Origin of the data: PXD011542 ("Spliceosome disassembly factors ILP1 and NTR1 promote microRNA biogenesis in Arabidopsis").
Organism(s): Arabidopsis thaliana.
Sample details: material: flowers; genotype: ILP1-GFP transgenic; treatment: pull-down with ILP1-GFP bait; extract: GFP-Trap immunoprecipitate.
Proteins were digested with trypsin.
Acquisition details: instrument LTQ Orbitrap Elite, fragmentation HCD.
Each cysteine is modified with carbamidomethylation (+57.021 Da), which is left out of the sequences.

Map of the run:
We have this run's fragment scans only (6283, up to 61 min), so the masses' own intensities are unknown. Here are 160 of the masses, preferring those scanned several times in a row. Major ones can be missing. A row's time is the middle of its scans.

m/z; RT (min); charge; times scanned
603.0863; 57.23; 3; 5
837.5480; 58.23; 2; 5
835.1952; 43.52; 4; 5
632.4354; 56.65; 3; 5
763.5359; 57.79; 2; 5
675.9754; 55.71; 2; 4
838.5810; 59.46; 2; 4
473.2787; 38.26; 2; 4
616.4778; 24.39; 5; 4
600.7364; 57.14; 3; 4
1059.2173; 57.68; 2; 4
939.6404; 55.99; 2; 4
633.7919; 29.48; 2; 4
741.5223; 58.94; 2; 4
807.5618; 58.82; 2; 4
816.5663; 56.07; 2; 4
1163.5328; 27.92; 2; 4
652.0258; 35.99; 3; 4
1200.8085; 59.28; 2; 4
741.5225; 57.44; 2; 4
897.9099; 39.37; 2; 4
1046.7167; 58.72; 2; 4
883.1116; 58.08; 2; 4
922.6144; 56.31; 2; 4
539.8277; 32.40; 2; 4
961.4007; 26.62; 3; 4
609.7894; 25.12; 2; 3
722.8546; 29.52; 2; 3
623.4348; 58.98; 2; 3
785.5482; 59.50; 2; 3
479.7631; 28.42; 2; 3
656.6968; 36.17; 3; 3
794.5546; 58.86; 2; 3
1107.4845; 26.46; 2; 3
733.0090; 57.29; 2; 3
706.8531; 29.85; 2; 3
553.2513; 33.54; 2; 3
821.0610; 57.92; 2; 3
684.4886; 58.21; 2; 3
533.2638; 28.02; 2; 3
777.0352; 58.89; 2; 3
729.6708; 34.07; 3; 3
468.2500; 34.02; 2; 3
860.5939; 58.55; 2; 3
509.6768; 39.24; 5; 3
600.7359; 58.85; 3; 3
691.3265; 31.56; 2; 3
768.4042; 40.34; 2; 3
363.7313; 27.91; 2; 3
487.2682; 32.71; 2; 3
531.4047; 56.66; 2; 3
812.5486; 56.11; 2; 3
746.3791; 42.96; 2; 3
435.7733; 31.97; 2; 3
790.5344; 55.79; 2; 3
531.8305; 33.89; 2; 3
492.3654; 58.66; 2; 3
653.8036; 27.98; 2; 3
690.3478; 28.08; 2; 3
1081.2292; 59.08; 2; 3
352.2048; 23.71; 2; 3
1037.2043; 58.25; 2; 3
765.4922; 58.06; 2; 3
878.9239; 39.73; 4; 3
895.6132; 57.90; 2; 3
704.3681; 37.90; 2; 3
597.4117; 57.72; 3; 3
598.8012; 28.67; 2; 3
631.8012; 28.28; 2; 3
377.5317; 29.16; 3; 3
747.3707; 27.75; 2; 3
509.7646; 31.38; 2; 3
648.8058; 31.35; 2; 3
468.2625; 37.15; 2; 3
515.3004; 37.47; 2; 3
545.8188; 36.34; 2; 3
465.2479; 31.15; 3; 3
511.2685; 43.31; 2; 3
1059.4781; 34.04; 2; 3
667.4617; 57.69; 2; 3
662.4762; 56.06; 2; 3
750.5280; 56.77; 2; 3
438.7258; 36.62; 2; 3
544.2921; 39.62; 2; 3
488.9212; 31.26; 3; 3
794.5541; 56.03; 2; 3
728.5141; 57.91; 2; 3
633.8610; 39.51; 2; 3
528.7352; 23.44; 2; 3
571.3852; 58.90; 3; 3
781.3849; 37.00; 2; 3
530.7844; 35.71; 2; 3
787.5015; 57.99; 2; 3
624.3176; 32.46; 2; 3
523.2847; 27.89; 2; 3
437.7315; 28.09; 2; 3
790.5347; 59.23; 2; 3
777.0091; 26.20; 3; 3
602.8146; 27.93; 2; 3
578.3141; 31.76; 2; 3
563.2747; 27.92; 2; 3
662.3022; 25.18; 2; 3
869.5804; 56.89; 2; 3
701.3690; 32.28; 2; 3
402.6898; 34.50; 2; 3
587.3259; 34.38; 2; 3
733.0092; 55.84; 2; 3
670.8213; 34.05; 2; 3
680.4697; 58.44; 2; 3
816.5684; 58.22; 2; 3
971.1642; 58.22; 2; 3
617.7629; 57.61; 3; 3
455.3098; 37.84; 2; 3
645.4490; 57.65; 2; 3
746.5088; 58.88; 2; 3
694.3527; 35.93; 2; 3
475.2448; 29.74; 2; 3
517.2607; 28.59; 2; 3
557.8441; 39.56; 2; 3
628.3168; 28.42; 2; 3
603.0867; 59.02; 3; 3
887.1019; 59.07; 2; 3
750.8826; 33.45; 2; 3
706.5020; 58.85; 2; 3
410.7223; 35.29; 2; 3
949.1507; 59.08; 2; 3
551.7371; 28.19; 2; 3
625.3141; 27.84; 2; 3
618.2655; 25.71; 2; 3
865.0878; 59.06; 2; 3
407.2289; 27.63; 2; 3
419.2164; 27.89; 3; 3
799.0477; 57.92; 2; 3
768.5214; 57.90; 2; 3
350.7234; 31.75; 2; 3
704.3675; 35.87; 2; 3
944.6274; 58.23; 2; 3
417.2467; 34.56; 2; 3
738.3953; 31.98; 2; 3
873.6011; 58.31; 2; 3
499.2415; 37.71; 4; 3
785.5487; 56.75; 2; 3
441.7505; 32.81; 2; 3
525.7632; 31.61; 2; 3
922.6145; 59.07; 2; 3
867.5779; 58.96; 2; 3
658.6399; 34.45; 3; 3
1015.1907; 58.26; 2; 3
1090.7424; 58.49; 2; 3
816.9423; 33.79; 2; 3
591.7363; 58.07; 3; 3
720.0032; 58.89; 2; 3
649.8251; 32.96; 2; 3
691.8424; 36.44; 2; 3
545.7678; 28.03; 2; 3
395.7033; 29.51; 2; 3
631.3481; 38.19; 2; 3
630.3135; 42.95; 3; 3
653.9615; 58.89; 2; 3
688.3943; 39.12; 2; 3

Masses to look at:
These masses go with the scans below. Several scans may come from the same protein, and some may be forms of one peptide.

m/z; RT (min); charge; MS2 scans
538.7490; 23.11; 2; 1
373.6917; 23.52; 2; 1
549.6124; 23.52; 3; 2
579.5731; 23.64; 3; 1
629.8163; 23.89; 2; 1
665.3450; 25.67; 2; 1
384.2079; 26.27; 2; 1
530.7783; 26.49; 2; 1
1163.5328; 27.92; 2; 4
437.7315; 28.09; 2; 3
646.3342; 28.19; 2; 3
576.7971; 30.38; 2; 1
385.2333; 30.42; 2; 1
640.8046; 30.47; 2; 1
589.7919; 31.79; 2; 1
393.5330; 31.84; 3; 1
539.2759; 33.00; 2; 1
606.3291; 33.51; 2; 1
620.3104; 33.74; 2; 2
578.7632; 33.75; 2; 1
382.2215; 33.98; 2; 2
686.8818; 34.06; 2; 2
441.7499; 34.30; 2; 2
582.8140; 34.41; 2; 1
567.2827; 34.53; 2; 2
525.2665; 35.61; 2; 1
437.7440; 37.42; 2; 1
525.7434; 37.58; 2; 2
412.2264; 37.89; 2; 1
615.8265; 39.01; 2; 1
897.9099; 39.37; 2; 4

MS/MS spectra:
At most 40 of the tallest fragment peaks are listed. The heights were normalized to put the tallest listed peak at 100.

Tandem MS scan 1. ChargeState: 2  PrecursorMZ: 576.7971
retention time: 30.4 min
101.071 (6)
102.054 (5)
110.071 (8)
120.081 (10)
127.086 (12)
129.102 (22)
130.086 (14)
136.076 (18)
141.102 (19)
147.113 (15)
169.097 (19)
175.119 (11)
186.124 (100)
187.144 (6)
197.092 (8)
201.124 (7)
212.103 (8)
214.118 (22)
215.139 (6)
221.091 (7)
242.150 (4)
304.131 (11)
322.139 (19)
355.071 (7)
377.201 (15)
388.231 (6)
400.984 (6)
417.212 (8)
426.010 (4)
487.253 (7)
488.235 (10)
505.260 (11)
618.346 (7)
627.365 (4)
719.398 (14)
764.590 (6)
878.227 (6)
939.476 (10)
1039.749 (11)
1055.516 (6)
Proposed peptides: {"NVGYTLQTEK": "99%"}
Source protein: hypothetical protein (AXX17_At4g00550, A0A178V2L4)
Peaks accounted for: 101.07 = Imm-Q; 102.05 = Imm-E; 129.10 = y1-18; 130.09 = y1-17; 136.08 = Imm-Y; 147.11 = y1; 186.12 = a2; 187.14 = int(TL-28); 197.09 = b2-17; 214.12 = b2; 215.14 = int(TL); 221.09 = int(GY); 242.15 = int(LQ); 304.13 = int(GYT-18); 322.14 = int(GYT); 377.20 = y3; 487.25 = y4-18; 488.24 = y4-17; 505.26 = y4; 618.35 = y5; 719.40 = y6; 939.48 = y8

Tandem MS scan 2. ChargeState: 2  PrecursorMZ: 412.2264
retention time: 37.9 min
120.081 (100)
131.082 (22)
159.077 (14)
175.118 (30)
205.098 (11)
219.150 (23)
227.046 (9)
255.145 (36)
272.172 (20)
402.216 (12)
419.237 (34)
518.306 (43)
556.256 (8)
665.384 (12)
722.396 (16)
Proposed peptides: {"TGFVFPR": "99%"}
Source protein: Exocyst complex component SEC6 (SEC6, Q94AI6)
Peaks accounted for: 120.08 = Imm-F; 131.08 = a2; 159.08 = b2; 175.12 = y1; 205.10 = int(GF); 255.15 = y2-17; 272.17 = y2; 402.22 = y3-17; 419.24 = y3; 518.31 = y4; 665.38 = y5; 722.40 = y6

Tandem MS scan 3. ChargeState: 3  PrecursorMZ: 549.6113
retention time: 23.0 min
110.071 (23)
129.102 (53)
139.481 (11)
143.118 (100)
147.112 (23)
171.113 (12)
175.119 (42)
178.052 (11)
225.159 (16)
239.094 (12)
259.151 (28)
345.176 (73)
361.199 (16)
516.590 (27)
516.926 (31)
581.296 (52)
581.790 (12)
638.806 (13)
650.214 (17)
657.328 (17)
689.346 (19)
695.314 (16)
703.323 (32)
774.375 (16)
Proposed peptides: no confident match

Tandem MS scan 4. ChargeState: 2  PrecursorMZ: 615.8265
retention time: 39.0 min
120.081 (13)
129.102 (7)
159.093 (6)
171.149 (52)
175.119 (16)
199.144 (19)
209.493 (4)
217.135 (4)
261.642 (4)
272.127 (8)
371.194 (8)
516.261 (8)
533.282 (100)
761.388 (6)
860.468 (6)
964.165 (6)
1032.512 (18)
Proposed peptides: {"VVGDVLDPFNR": "99%"}
Source protein: Protein FLOWERING LOCUS T (FT, Q9SXZ2)
Peaks accounted for: 120.08 = Imm-F; 171.15 = a2; 175.12 = y1; 199.14 = b2; 272.13 = int(VGD); 371.19 = b4; 516.26 = y4-17; 533.28 = y4; 761.39 = y6; 860.47 = y7; 1032.51 = y9

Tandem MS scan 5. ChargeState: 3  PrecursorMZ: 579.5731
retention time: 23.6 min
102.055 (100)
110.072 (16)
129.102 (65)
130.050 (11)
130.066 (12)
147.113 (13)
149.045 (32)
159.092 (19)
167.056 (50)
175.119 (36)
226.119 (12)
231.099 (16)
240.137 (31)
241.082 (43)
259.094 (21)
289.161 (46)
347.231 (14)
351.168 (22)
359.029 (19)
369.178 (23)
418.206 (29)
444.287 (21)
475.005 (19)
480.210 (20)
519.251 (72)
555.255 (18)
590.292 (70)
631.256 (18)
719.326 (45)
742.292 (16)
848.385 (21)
Proposed peptides: {"EKEEDEEEEATENR": "99%"}
Source protein: Protein CELLULOSE SYNTHASE INTERACTIVE 1 (CSI1, F4IIM1)
Peaks accounted for: 102.06 = a1; 175.12 = y1; 231.10 = int(TE); 240.14 = b2-18; 241.08 = int(EE-18); 259.09 = int(EE); 289.16 = y2; 351.17 = y6-18^2+; 369.18 = b3-18; 418.21 = y3; 480.21 = y8-18^2+; 519.25 = y4; 590.29 = y5; 631.26 = b5; 719.33 = y6; 742.29 = b6-18; 848.39 = y7

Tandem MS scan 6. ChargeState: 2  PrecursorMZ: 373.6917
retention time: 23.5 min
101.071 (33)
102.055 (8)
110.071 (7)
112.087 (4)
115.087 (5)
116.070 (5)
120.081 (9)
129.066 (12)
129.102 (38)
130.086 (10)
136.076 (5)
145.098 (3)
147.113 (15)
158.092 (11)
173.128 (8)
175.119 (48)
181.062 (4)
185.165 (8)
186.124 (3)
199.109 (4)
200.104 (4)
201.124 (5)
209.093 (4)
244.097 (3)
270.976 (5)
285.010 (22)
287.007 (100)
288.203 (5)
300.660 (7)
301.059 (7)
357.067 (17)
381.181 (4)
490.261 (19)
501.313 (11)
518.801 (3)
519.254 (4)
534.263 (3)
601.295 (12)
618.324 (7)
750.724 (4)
Proposed peptides: {"GAQDSLR": "95%"}
Source protein: COP9 signalosome complex subunit 3 (CSN3, Q8W575)
Peaks accounted for: 101.07 = a2; 112.09 = Imm-R-17; 129.07 = b2; 158.09 = y1-17; 175.12 = y1; 288.20 = y2; 300.66 = y5-18^2+; 490.26 = y4; 601.30 = y5-17; 618.32 = y5

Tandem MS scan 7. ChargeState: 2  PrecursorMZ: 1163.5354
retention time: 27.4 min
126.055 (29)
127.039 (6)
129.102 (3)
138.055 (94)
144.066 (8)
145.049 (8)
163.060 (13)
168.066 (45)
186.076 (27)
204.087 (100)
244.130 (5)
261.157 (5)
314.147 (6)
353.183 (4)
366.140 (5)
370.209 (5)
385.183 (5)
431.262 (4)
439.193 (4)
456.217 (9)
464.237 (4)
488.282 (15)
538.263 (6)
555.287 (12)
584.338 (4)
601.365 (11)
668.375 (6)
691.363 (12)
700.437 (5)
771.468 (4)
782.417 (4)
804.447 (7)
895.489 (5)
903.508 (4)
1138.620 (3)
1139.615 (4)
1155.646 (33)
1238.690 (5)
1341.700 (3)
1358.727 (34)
Proposed peptides: not identified

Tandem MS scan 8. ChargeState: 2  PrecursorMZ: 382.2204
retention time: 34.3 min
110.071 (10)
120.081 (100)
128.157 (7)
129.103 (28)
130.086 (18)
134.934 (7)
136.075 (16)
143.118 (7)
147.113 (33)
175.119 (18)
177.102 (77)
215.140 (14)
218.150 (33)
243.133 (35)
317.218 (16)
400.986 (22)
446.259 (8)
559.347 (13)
Proposed peptides: {"GFLEVAK": "95%"}
Source protein: Exocyst complex component SEC6 (SEC6, Q94AI6)
Peaks accounted for: 120.08 = Imm-F; 129.10 = y1-18; 130.09 = y1-17; 147.11 = y1; 177.10 = a2; 215.14 = int(LE-28); 218.15 = y2; 243.13 = int(LE); 317.22 = y3; 446.26 = y4; 559.35 = y5

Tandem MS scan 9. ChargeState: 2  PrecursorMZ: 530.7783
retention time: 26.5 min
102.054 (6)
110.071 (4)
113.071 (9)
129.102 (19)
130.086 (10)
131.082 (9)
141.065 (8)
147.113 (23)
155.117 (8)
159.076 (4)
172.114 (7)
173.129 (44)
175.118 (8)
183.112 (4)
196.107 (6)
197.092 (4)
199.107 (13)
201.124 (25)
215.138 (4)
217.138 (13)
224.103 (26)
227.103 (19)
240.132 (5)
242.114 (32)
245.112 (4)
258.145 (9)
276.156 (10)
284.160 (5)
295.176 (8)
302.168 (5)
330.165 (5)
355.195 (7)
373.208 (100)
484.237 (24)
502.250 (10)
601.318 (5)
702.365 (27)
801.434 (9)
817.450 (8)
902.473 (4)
Proposed peptides: {"GTTVTVEPEK": "99%"}
Source protein: Subtilisin-like protease SBT1.5 (SBT1.5, Q9LUM3)
Peaks accounted for: 102.05 = Imm-E; 129.10 = y1-18; 130.09 = y1-17; 131.08 = a2; 141.07 = b2-18; 147.11 = y1; 159.08 = b2; 173.13 = int(TV-28); 183.11 = int(TV-18); 199.11 = int(EP-28); 201.12 = int(TV); 227.10 = int(EP); 242.11 = b3-18; 258.15 = y2-18; 276.16 = y2; 284.16 = int(TTV-18); 302.17 = int(TTV); 330.17 = int(TVE); 355.20 = y3-18; 373.21 = y3; 484.24 = y4-18; 502.25 = y4; 601.32 = y5; 702.37 = y6; 801.43 = y7; 902.47 = y8

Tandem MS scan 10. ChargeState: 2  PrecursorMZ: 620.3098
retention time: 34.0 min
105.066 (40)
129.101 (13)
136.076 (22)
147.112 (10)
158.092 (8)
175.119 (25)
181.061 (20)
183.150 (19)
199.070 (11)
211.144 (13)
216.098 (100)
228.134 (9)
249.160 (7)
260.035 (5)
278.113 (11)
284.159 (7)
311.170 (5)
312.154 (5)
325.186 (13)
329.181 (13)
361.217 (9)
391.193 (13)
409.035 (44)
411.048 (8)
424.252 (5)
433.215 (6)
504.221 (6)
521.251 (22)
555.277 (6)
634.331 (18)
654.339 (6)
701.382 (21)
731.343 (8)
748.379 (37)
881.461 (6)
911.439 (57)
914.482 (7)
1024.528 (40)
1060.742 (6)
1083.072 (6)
Proposed peptides: {"SQLYNLCSVR": "99%"}
Source protein: hypothetical protein (AXX17_At4g00550, A0A178V2L4)
Peaks accounted for: 136.08 = Imm-Y; 158.09 = y1-17; 175.12 = y1; 199.07 = b2-17; 216.10 = b2; 228.13 = int(NL); 278.11 = int(YN); 311.17 = b3-18; 312.15 = b3-17; 329.18 = b3; 361.22 = y3; 504.22 = y4-17; 521.25 = y4; 634.33 = y5; 731.34 = y6-17; 748.38 = y6; 911.44 = y7; 1024.53 = y8

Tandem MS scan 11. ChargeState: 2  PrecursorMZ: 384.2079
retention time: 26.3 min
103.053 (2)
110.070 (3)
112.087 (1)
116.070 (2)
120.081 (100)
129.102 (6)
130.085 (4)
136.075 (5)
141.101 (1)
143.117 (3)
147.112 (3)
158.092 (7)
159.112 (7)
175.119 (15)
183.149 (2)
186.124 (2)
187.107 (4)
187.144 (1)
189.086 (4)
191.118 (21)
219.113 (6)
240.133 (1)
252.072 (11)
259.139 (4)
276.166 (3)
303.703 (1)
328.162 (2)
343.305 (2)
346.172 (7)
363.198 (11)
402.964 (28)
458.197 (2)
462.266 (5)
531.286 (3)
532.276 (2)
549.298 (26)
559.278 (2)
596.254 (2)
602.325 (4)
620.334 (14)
Proposed peptides: {"FASVSTR": "90%"}
Source protein: Berberine bridge enzyme-like 16 (At2g34810, O64745)
Peaks accounted for: 112.09 = Imm-R-17; 120.08 = Imm-F; 158.09 = y1-17; 159.11 = int(SV-28); 175.12 = y1; 187.11 = int(SV); 189.09 = int(ST); 191.12 = a2; 219.11 = b2; 259.14 = y2-17; 276.17 = y2; 346.17 = y3-17; 363.20 = y3; 462.27 = y4; 531.29 = y5-18; 532.28 = y5-17; 549.30 = y5; 602.33 = y6-18; 620.33 = y6

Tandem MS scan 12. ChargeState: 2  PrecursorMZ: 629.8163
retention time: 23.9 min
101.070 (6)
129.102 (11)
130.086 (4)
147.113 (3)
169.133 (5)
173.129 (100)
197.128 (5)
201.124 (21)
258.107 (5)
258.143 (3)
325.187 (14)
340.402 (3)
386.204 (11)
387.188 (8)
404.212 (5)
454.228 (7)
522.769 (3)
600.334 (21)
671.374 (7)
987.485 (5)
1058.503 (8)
Proposed peptides: {"TVADSNAPVQEK": "99%"}
Source protein: Protein MOR1 (MOR1, Q94FN2)
Peaks accounted for: 101.07 = Imm-Q; 129.10 = y1-18; 130.09 = y1-17; 147.11 = y1; 169.13 = int(PV-28); 173.13 = a2; 197.13 = int(PV); 201.12 = b2; 258.11 = int(QE); 258.14 = y2-18; 325.19 = int(PVQ); 386.20 = y3-18; 387.19 = b4; 404.21 = y3; 454.23 = int(PVQE); 600.33 = y5; 671.37 = y6; 987.49 = y9; 1058.50 = y10

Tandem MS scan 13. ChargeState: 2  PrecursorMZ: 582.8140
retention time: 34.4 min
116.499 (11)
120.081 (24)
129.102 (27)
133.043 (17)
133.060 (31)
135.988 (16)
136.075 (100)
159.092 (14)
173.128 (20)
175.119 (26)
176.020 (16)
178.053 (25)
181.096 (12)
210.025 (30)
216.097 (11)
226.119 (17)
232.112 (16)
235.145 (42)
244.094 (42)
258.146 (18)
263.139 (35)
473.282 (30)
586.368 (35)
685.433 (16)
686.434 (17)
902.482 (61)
Proposed peptides: {"VYGCVIGLQR": "99%"}
Source protein: COP9 signalosome complex subunit 6b (CSN6B, Q8W1P0)
Peaks accounted for: 133.04 = Imm-C(cam); 136.08 = Imm-Y; 175.12 = y1; 235.15 = a2; 263.14 = b2; 473.28 = y4; 586.37 = y5; 685.43 = y6; 902.48 = y8

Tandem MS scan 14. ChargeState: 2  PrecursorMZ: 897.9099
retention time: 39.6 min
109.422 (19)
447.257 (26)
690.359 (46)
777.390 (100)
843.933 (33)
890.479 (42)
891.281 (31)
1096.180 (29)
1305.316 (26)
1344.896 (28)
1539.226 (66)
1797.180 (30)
Proposed peptides: {"TDSDSTSGPGDSLKNTGR": "60%", "another sequence or form": "40%"}
Source protein: Rab-GAP TBC domain-containing protein (At5g57210, A0A178U9M5), if the peptide is right
Peaks accounted for: 890.48 = y8

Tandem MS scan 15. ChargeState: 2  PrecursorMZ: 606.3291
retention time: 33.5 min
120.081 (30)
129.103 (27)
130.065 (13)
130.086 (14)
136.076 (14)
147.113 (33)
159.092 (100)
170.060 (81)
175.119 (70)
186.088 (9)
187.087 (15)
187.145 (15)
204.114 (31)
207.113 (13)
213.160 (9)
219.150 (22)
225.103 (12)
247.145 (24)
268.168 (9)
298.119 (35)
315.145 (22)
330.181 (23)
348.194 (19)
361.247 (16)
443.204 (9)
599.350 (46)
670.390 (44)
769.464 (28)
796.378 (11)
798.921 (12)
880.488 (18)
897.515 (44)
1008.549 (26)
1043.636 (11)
Proposed peptides: {"WQQVAPVIDR": "99%"}
Source protein: Berberine bridge enzyme-like 16 (At2g34810, O64745)
Peaks accounted for: 159.09 = Imm-W; 175.12 = y1; 213.16 = int(VI); 268.17 = int(VAP); 298.12 = b2-17; 315.15 = b2; 443.20 = b3; 599.35 = y5; 670.39 = y6; 769.46 = y7; 880.49 = y8-17; 897.52 = y8; 1008.55 = y9-17

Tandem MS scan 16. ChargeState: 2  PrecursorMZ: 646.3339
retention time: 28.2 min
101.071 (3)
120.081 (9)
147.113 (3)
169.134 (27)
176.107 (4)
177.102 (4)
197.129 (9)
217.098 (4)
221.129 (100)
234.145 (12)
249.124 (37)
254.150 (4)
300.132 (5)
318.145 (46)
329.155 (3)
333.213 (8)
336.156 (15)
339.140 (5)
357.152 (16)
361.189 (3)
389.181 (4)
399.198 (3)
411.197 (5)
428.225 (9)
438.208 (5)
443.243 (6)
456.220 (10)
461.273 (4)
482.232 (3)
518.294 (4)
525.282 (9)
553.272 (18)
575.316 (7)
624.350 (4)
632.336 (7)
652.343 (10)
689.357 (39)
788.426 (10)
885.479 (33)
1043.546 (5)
Proposed peptides: unknown

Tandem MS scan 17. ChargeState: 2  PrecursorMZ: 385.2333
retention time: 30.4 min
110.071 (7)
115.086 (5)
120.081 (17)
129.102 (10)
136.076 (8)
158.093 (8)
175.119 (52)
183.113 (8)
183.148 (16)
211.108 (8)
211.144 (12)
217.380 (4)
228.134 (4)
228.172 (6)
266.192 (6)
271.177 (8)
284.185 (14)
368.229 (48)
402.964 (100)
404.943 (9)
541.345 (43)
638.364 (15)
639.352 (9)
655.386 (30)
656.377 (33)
Proposed peptides: unknown

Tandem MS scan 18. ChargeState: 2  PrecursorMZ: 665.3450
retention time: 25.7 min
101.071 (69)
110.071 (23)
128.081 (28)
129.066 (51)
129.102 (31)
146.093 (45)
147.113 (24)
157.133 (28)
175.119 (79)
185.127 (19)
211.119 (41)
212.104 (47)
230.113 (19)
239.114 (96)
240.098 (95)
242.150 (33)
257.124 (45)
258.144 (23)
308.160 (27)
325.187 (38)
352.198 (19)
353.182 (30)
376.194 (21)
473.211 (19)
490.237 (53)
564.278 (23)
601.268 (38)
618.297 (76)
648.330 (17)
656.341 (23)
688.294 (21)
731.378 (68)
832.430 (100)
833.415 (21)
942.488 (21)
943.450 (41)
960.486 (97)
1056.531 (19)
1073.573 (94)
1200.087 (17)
Proposed peptides: {"QQIQTIQNSNR": "99%"}
Source protein: Agamous-like MADS-box protein AGL11 (AGL11, Q38836)
Peaks accounted for: 101.07 = a1; 175.12 = y1; 212.10 = int(QT-18); 230.11 = int(QT); 239.11 = b2-18; 240.10 = b2-17; 242.15 = int(QI); 257.12 = b2; 352.20 = b3-18; 353.18 = b3-17; 376.19 = y3; 473.21 = y4-17; 490.24 = y4; 601.27 = y5-17; 618.30 = y5; 656.34 = precursor-18^2+; 731.38 = y6; 832.43 = y7; 960.49 = y8; 1073.57 = y9

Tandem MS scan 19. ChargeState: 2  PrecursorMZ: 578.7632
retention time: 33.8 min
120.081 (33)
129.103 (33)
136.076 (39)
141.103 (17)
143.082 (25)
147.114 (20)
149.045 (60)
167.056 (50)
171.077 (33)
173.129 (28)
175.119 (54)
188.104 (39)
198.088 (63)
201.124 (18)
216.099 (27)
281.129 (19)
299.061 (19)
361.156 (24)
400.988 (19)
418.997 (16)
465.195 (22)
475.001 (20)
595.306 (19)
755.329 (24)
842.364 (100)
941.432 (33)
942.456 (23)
Proposed peptides: {"NTVSCLCFR": "99%"}
Source protein: U3 snoRNP-associated protein-like YAO (YAO, Q9M0V4)
Peaks accounted for: 120.08 = Imm-F; 173.13 = int(TV-28); 175.12 = y1; 188.10 = a2; 198.09 = b2-18; 201.12 = int(TV); 216.10 = b2; 361.16 = int(SCL); 465.20 = y3-17; 595.31 = y4; 755.33 = y5; 842.36 = y6; 941.43 = y7

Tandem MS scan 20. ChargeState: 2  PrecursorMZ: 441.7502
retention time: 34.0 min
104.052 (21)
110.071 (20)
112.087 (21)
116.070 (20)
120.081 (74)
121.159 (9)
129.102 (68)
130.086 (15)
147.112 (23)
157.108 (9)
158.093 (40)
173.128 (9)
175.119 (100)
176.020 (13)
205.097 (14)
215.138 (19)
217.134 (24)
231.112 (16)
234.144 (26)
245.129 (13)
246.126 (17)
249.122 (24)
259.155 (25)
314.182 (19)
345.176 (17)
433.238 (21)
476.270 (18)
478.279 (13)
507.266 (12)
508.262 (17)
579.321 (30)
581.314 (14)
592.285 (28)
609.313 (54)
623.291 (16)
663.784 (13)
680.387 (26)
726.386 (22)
Proposed peptides: {"RFTFGVR": "98%"}
Source protein: Endoribonuclease Dicer homolog 1 (DCL1, Q9SP32)
Peaks accounted for: 112.09 = Imm-R-17; 120.08 = Imm-F; 157.11 = y1-18; 158.09 = y1-17; 175.12 = y1; 205.10 = int(FG); 231.11 = int(FT-18); 249.12 = int(FT); 314.18 = y3-17; 433.24 = precursor-17^2+; 478.28 = y4; 579.32 = y5; 581.31 = a5; 592.29 = b5-17; 609.31 = b5; 726.39 = y6

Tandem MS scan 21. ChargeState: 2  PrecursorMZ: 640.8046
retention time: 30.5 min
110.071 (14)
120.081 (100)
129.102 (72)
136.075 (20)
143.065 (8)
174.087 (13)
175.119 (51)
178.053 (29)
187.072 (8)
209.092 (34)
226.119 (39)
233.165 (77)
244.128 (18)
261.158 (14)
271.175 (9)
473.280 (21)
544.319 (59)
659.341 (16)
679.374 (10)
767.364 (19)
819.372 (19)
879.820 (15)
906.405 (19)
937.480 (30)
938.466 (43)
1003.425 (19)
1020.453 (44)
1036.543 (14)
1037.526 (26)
Proposed peptides: {"FINSCDAGQIR": "99%"}
Source protein: COP9 signalosome complex subunit 3 (CSN3, Q8W575)
Peaks accounted for: 120.08 = Imm-F; 175.12 = y1; 187.07 = int(DA); 233.17 = a2; 261.16 = b2; 271.18 = y2-17; 473.28 = y4; 544.32 = y5; 659.34 = y6; 819.37 = y7; 906.41 = y8; 1003.43 = y9-17; 1020.45 = y9

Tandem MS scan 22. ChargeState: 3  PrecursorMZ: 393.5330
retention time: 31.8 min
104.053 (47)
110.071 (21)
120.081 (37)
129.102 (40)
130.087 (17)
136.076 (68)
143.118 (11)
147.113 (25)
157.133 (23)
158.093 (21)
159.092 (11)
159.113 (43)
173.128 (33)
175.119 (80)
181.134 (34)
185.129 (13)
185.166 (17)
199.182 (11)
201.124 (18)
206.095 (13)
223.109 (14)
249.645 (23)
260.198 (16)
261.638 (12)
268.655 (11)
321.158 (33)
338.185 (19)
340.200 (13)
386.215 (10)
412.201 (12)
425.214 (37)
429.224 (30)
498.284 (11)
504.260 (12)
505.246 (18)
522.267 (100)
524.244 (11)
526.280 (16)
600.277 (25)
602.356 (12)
Proposed peptides: {"KNWPMPSYR": "90%"}
Source protein: Endoribonuclease Dicer homolog 1 (DCL1, Q9SP32)
Peaks accounted for: 104.05 = Imm-M; 136.08 = Imm-Y; 158.09 = y1-17; 159.09 = Imm-W; 175.12 = y1; 261.64 = y4^2+; 321.16 = y2-17; 338.19 = y2; 412.20 = b3-17; 425.21 = y3; 429.22 = b3; 498.28 = a4; 504.26 = y4-18; 505.25 = y4-17; 522.27 = y4; 526.28 = b4

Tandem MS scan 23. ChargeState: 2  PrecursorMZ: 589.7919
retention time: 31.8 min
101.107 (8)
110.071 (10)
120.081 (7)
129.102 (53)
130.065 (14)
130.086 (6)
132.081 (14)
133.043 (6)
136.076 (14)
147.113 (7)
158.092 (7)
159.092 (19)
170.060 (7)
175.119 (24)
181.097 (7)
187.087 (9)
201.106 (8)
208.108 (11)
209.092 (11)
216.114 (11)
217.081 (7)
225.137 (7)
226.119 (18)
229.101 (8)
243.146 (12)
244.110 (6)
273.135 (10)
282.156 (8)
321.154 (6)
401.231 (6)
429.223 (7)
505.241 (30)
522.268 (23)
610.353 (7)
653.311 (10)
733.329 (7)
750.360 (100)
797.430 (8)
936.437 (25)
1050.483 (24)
Same neutral mass as scan 22, at another charge and at about the same time. Recurring here: scan 22's b3, y1 and y4.
Proposed peptides: {"KNWPMPSYR": "99%"}
Source protein: Endoribonuclease Dicer homolog 1 (DCL1, Q9SP32)
Peaks accounted for: 101.11 = a1; 136.08 = Imm-Y; 158.09 = y1-17; 159.09 = Imm-W; 175.12 = y1; 201.11 = int(PM-28); 225.14 = b2-18; 226.12 = b2-17; 229.10 = int(PM); 243.15 = b2; 321.15 = y2-17; 401.23 = a3; 429.22 = b3; 505.24 = y4-17; 522.27 = y4; 653.31 = y5; 733.33 = y6-17; 750.36 = y6; 936.44 = y7; 1050.48 = y8

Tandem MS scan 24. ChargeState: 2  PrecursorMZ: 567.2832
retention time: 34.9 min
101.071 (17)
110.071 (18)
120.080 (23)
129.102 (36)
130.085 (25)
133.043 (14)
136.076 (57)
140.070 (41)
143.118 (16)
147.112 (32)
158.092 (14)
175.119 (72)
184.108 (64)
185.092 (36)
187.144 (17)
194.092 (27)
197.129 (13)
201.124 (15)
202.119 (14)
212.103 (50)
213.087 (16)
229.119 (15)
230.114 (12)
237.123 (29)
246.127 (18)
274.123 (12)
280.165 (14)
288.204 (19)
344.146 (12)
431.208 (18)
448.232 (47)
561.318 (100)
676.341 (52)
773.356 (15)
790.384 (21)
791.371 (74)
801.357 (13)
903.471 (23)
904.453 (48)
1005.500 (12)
Proposed peptides: {"QTLN[+0.9840]DICLR": "98%"}
Source protein: Endoribonuclease Dicer homolog 1 (DCL1, Q9SP32)
Peaks accounted for: 101.07 = a1; 133.04 = Imm-C(cam); 158.09 = y1-17; 175.12 = y1; 201.12 = int(LN[+0.9840]-28); 202.12 = a2; 212.10 = b2-18; 213.09 = b2-17; 229.12 = int(LN[+0.9840]); 230.11 = b2; 246.13 = int(IC-28); 274.12 = int(IC); 288.20 = y2; 344.15 = int(LN[+0.9840]D); 431.21 = y3-17; 448.23 = y3; 561.32 = y4; 676.34 = y5; 773.36 = y6-18; 791.37 = y6; 904.45 = y7; 1005.50 = y8

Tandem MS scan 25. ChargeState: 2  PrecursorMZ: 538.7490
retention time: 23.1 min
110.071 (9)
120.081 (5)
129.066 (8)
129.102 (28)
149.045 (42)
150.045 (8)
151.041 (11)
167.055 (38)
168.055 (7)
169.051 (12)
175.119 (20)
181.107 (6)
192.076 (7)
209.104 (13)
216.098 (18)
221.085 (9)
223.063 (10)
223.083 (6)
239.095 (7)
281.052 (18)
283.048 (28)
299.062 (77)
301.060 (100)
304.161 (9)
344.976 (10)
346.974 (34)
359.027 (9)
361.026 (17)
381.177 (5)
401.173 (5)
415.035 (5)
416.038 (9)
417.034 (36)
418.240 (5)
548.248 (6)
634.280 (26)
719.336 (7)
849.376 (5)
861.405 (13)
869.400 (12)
Proposed peptides: {"TNNLSNEER": "90%"}
Source protein: 5'-3' exoribonuclease 2 (XRN2, Q9FQ02)
Peaks accounted for: 175.12 = y1; 216.10 = b2; 304.16 = y2; 634.28 = y5; 861.41 = y7

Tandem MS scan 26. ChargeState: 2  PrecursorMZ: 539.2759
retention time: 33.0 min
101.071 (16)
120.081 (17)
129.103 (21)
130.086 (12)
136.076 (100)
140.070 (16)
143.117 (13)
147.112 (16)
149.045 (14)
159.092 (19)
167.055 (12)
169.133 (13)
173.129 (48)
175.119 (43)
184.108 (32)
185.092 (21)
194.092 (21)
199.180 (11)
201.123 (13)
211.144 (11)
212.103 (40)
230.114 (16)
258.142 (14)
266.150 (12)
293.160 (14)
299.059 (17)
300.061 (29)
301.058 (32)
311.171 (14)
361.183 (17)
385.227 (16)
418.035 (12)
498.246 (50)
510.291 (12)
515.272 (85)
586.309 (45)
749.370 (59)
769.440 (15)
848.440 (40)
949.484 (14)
Proposed peptides: {"QTVYAPGWR": "99%"}
Source protein: Protein FLOWERING LOCUS T (FT, Q9SXZ2) (or a close relative)
Peaks accounted for: 101.07 = a1; 136.08 = Imm-Y; 159.09 = Imm-W; 173.13 = int(TV-28); 175.12 = y1; 201.12 = int(TV); 212.10 = b2-18; 230.11 = b2; 258.14 = y4^2+; 311.17 = b3-18; 498.25 = y4-17; 515.27 = y4; 586.31 = y5; 749.37 = y6; 848.44 = y7; 949.48 = y8

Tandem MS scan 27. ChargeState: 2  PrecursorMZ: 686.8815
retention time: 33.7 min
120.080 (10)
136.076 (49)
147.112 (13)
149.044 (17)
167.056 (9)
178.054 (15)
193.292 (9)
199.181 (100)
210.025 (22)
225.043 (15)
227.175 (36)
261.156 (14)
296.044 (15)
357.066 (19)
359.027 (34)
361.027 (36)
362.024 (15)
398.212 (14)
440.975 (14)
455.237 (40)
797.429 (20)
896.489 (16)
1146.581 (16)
Proposed peptides: {"LIYSVSAALGHNK": "99%"}
Source protein: Histone deacetylase 14, chloroplastic (HDA14, Q941D6)
Peaks accounted for: 136.08 = Imm-Y; 147.11 = y1; 199.18 = a2; 227.18 = b2; 261.16 = y2; 398.21 = y3; 455.24 = y4; 797.43 = y8; 896.49 = y9; 1146.58 = y11

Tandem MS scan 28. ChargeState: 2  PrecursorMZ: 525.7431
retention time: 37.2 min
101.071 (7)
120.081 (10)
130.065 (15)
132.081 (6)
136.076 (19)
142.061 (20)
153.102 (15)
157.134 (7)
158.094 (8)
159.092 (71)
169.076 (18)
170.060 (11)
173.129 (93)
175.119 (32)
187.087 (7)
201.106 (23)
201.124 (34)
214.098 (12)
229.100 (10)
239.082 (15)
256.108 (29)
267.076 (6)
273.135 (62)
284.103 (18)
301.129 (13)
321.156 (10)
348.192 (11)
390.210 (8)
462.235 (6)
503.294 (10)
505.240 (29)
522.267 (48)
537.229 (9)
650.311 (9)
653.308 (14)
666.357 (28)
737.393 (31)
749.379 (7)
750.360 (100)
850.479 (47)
Relative to scan 23, the neutral mass is about 128.10 Da lighter. Recurring here: scan 23's y1, y4, y5 and y6. Moved by the same mass: that scan's b3 to 301.13 (b2 here).
Proposed peptides: {"NWPMPSYR": "99%"}
Source protein: Endoribonuclease Dicer homolog 1 (DCL1, Q9SP32)
Peaks accounted for: 136.08 = Imm-Y; 158.09 = y1-17; 159.09 = Imm-W; 175.12 = y1; 201.11 = int(PM-28); 229.10 = int(PM); 273.14 = a2; 284.10 = b2-17; 301.13 = b2; 321.16 = y2-17; 505.24 = y4-17; 522.27 = y4; 653.31 = y5; 750.36 = y6

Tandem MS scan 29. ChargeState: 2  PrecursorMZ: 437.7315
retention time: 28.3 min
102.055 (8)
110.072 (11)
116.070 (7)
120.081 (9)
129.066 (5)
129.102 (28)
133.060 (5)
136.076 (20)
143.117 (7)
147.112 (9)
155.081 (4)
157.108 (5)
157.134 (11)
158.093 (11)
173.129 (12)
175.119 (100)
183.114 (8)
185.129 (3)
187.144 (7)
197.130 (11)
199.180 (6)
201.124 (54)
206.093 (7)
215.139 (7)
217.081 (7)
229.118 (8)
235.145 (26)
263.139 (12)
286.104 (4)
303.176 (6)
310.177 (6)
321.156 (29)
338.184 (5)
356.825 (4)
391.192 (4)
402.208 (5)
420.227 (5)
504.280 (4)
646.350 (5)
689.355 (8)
Proposed peptides: no reliable match

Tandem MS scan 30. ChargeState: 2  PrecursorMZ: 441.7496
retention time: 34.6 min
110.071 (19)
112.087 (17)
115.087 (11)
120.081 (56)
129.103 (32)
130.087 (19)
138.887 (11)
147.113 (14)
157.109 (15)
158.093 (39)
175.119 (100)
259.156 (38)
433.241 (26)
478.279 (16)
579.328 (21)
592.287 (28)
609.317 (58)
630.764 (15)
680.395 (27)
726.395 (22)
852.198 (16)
Same precursor as scan 20. Shared peaks include scan 20's b5, y1, y4, y5 and y6.
Proposed peptides: {"RFTFGVR": "99%"}
Source protein: Endoribonuclease Dicer homolog 1 (DCL1, Q9SP32)
Peaks accounted for: 112.09 = Imm-R-17; 120.08 = Imm-F; 157.11 = y1-18; 158.09 = y1-17; 175.12 = y1; 433.24 = precursor-17^2+; 478.28 = y4; 579.33 = y5; 592.29 = b5-17; 609.32 = b5; 726.40 = y6

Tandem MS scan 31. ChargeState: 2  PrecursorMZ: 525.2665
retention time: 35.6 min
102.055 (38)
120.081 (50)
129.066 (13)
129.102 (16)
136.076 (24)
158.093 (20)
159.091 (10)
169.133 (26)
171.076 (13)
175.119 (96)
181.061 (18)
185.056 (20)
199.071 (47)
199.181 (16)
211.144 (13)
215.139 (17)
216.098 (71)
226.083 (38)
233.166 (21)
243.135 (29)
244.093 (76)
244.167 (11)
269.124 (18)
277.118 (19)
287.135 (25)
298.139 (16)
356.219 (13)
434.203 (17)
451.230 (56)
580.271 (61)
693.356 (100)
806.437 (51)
Proposed peptides: {"NEIIEFER": "99%"}
Source protein: COP9 signalosome complex subunit 2 (CSN2, Q8W207)
Peaks accounted for: 102.06 = Imm-E; 120.08 = Imm-F; 158.09 = y1-17; 175.12 = y1; 215.14 = int(EI-28); 216.10 = a2; 226.08 = b2-18; 243.14 = int(EI); 244.09 = b2; 277.12 = int(EF); 287.14 = y2-17; 356.22 = int(EII); 434.20 = y3-17; 451.23 = y3; 580.27 = y4; 693.36 = y5; 806.44 = y6

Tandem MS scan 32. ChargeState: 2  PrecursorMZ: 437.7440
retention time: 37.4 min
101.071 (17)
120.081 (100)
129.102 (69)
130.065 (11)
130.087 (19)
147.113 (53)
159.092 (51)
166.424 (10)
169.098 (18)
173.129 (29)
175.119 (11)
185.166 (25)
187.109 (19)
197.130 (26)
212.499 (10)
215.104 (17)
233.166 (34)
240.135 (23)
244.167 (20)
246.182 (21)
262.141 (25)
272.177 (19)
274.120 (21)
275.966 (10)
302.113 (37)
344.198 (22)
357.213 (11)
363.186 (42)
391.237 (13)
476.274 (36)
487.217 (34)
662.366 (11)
Proposed peptides: no reliable match

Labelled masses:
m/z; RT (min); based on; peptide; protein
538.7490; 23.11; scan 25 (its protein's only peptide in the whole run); TNNLSNEER; XRN2 (rests on one peptide)
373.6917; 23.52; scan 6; GAQDSLR; CSN3
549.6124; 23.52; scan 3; unknown; -
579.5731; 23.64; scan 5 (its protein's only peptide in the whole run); EKEEDEEEEATENR; CSI1 (rests on one peptide)
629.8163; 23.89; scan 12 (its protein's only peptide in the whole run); TVADSNAPVQEK; MOR1 (rests on one peptide)
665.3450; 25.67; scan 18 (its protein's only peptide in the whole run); QQIQTIQNSNR; AGL11 (rests on one peptide)
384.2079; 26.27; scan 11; FASVSTR; At2g34810
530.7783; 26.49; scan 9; GTTVTVEPEK; SBT1.5
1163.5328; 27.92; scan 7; unknown; -
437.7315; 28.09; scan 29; unknown; -
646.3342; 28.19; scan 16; unknown; -
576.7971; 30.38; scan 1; NVGYTLQTEK; hypothetical protein (A0A178V2L4)
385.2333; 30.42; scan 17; unknown; -
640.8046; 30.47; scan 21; FINSCDAGQIR; CSN3
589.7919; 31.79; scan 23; KNWPMPSYR; DCL1
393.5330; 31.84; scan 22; KNWPMPSYR; DCL1
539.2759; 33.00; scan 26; QTVYAPGWR; FT (or a close relative)
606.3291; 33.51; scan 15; WQQVAPVIDR; At2g34810
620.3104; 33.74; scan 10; SQLYNLCSVR; hypothetical protein (A0A178V2L4)
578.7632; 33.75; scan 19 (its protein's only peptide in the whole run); NTVSCLCFR; YAO (rests on one peptide)
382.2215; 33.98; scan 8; GFLEVAK; SEC6
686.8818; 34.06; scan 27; LIYSVSAALGHNK; HDA14
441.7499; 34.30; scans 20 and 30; RFTFGVR; DCL1
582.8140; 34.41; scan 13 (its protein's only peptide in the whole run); VYGCVIGLQR; CSN6B (rests on one peptide)
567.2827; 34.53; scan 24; QTLN[+0.9840]DICLR; DCL1
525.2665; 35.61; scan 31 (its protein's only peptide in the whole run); NEIIEFER; CSN2 (rests on one peptide)
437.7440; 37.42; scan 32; unknown; -
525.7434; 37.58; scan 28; NWPMPSYR; DCL1
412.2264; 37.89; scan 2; TGFVFPR; SEC6
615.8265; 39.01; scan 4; VVGDVLDPFNR; FT
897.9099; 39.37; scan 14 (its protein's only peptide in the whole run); TDSDSTSGPGDSLKNTGR (uncertain); Rab-GAP TBC domain-containing protein (A0A178U9M5), if the peptide is right (rests on one peptide)

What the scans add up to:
- Scans 1 and 10: 2 peptides of hypothetical protein (AXX17_At4g00550, A0A178V2L4). These scans cover residues 88-97 and 161-170 of its 191 residues.
- Scans 2 and 8: 2 peptides of Exocyst complex component SEC6 (SEC6, Q94AI6). These scans cover residues 534-540 and 730-736 of its 752 residues.
- Scans 4 and 26: 2 peptides of Protein FLOWERING LOCUS T (FT, Q9SXZ2). These scans cover residues 14-24 and 131-139 of its 175 residues. 1 of the peptides could also come from a close relative.
- Scans 6 and 21: 2 peptides of COP9 signalosome complex subunit 3 (CSN3, Q8W575). These scans cover residues 34-40 and 89-99 of its 429 residues.
- Scans 11 and 15: 2 peptides of Berberine bridge enzyme-like 16 (At2g34810, O64745). These scans cover residues 75-81 and 278-287 of its 540 residues.
- Scans 20, 22, 23, 24, 28 and 30: 4 peptides of Endoribonuclease Dicer homolog 1 (DCL1, Q9SP32). These scans cover residues 1834-1851 and 1863-1869 of its 1909 residues.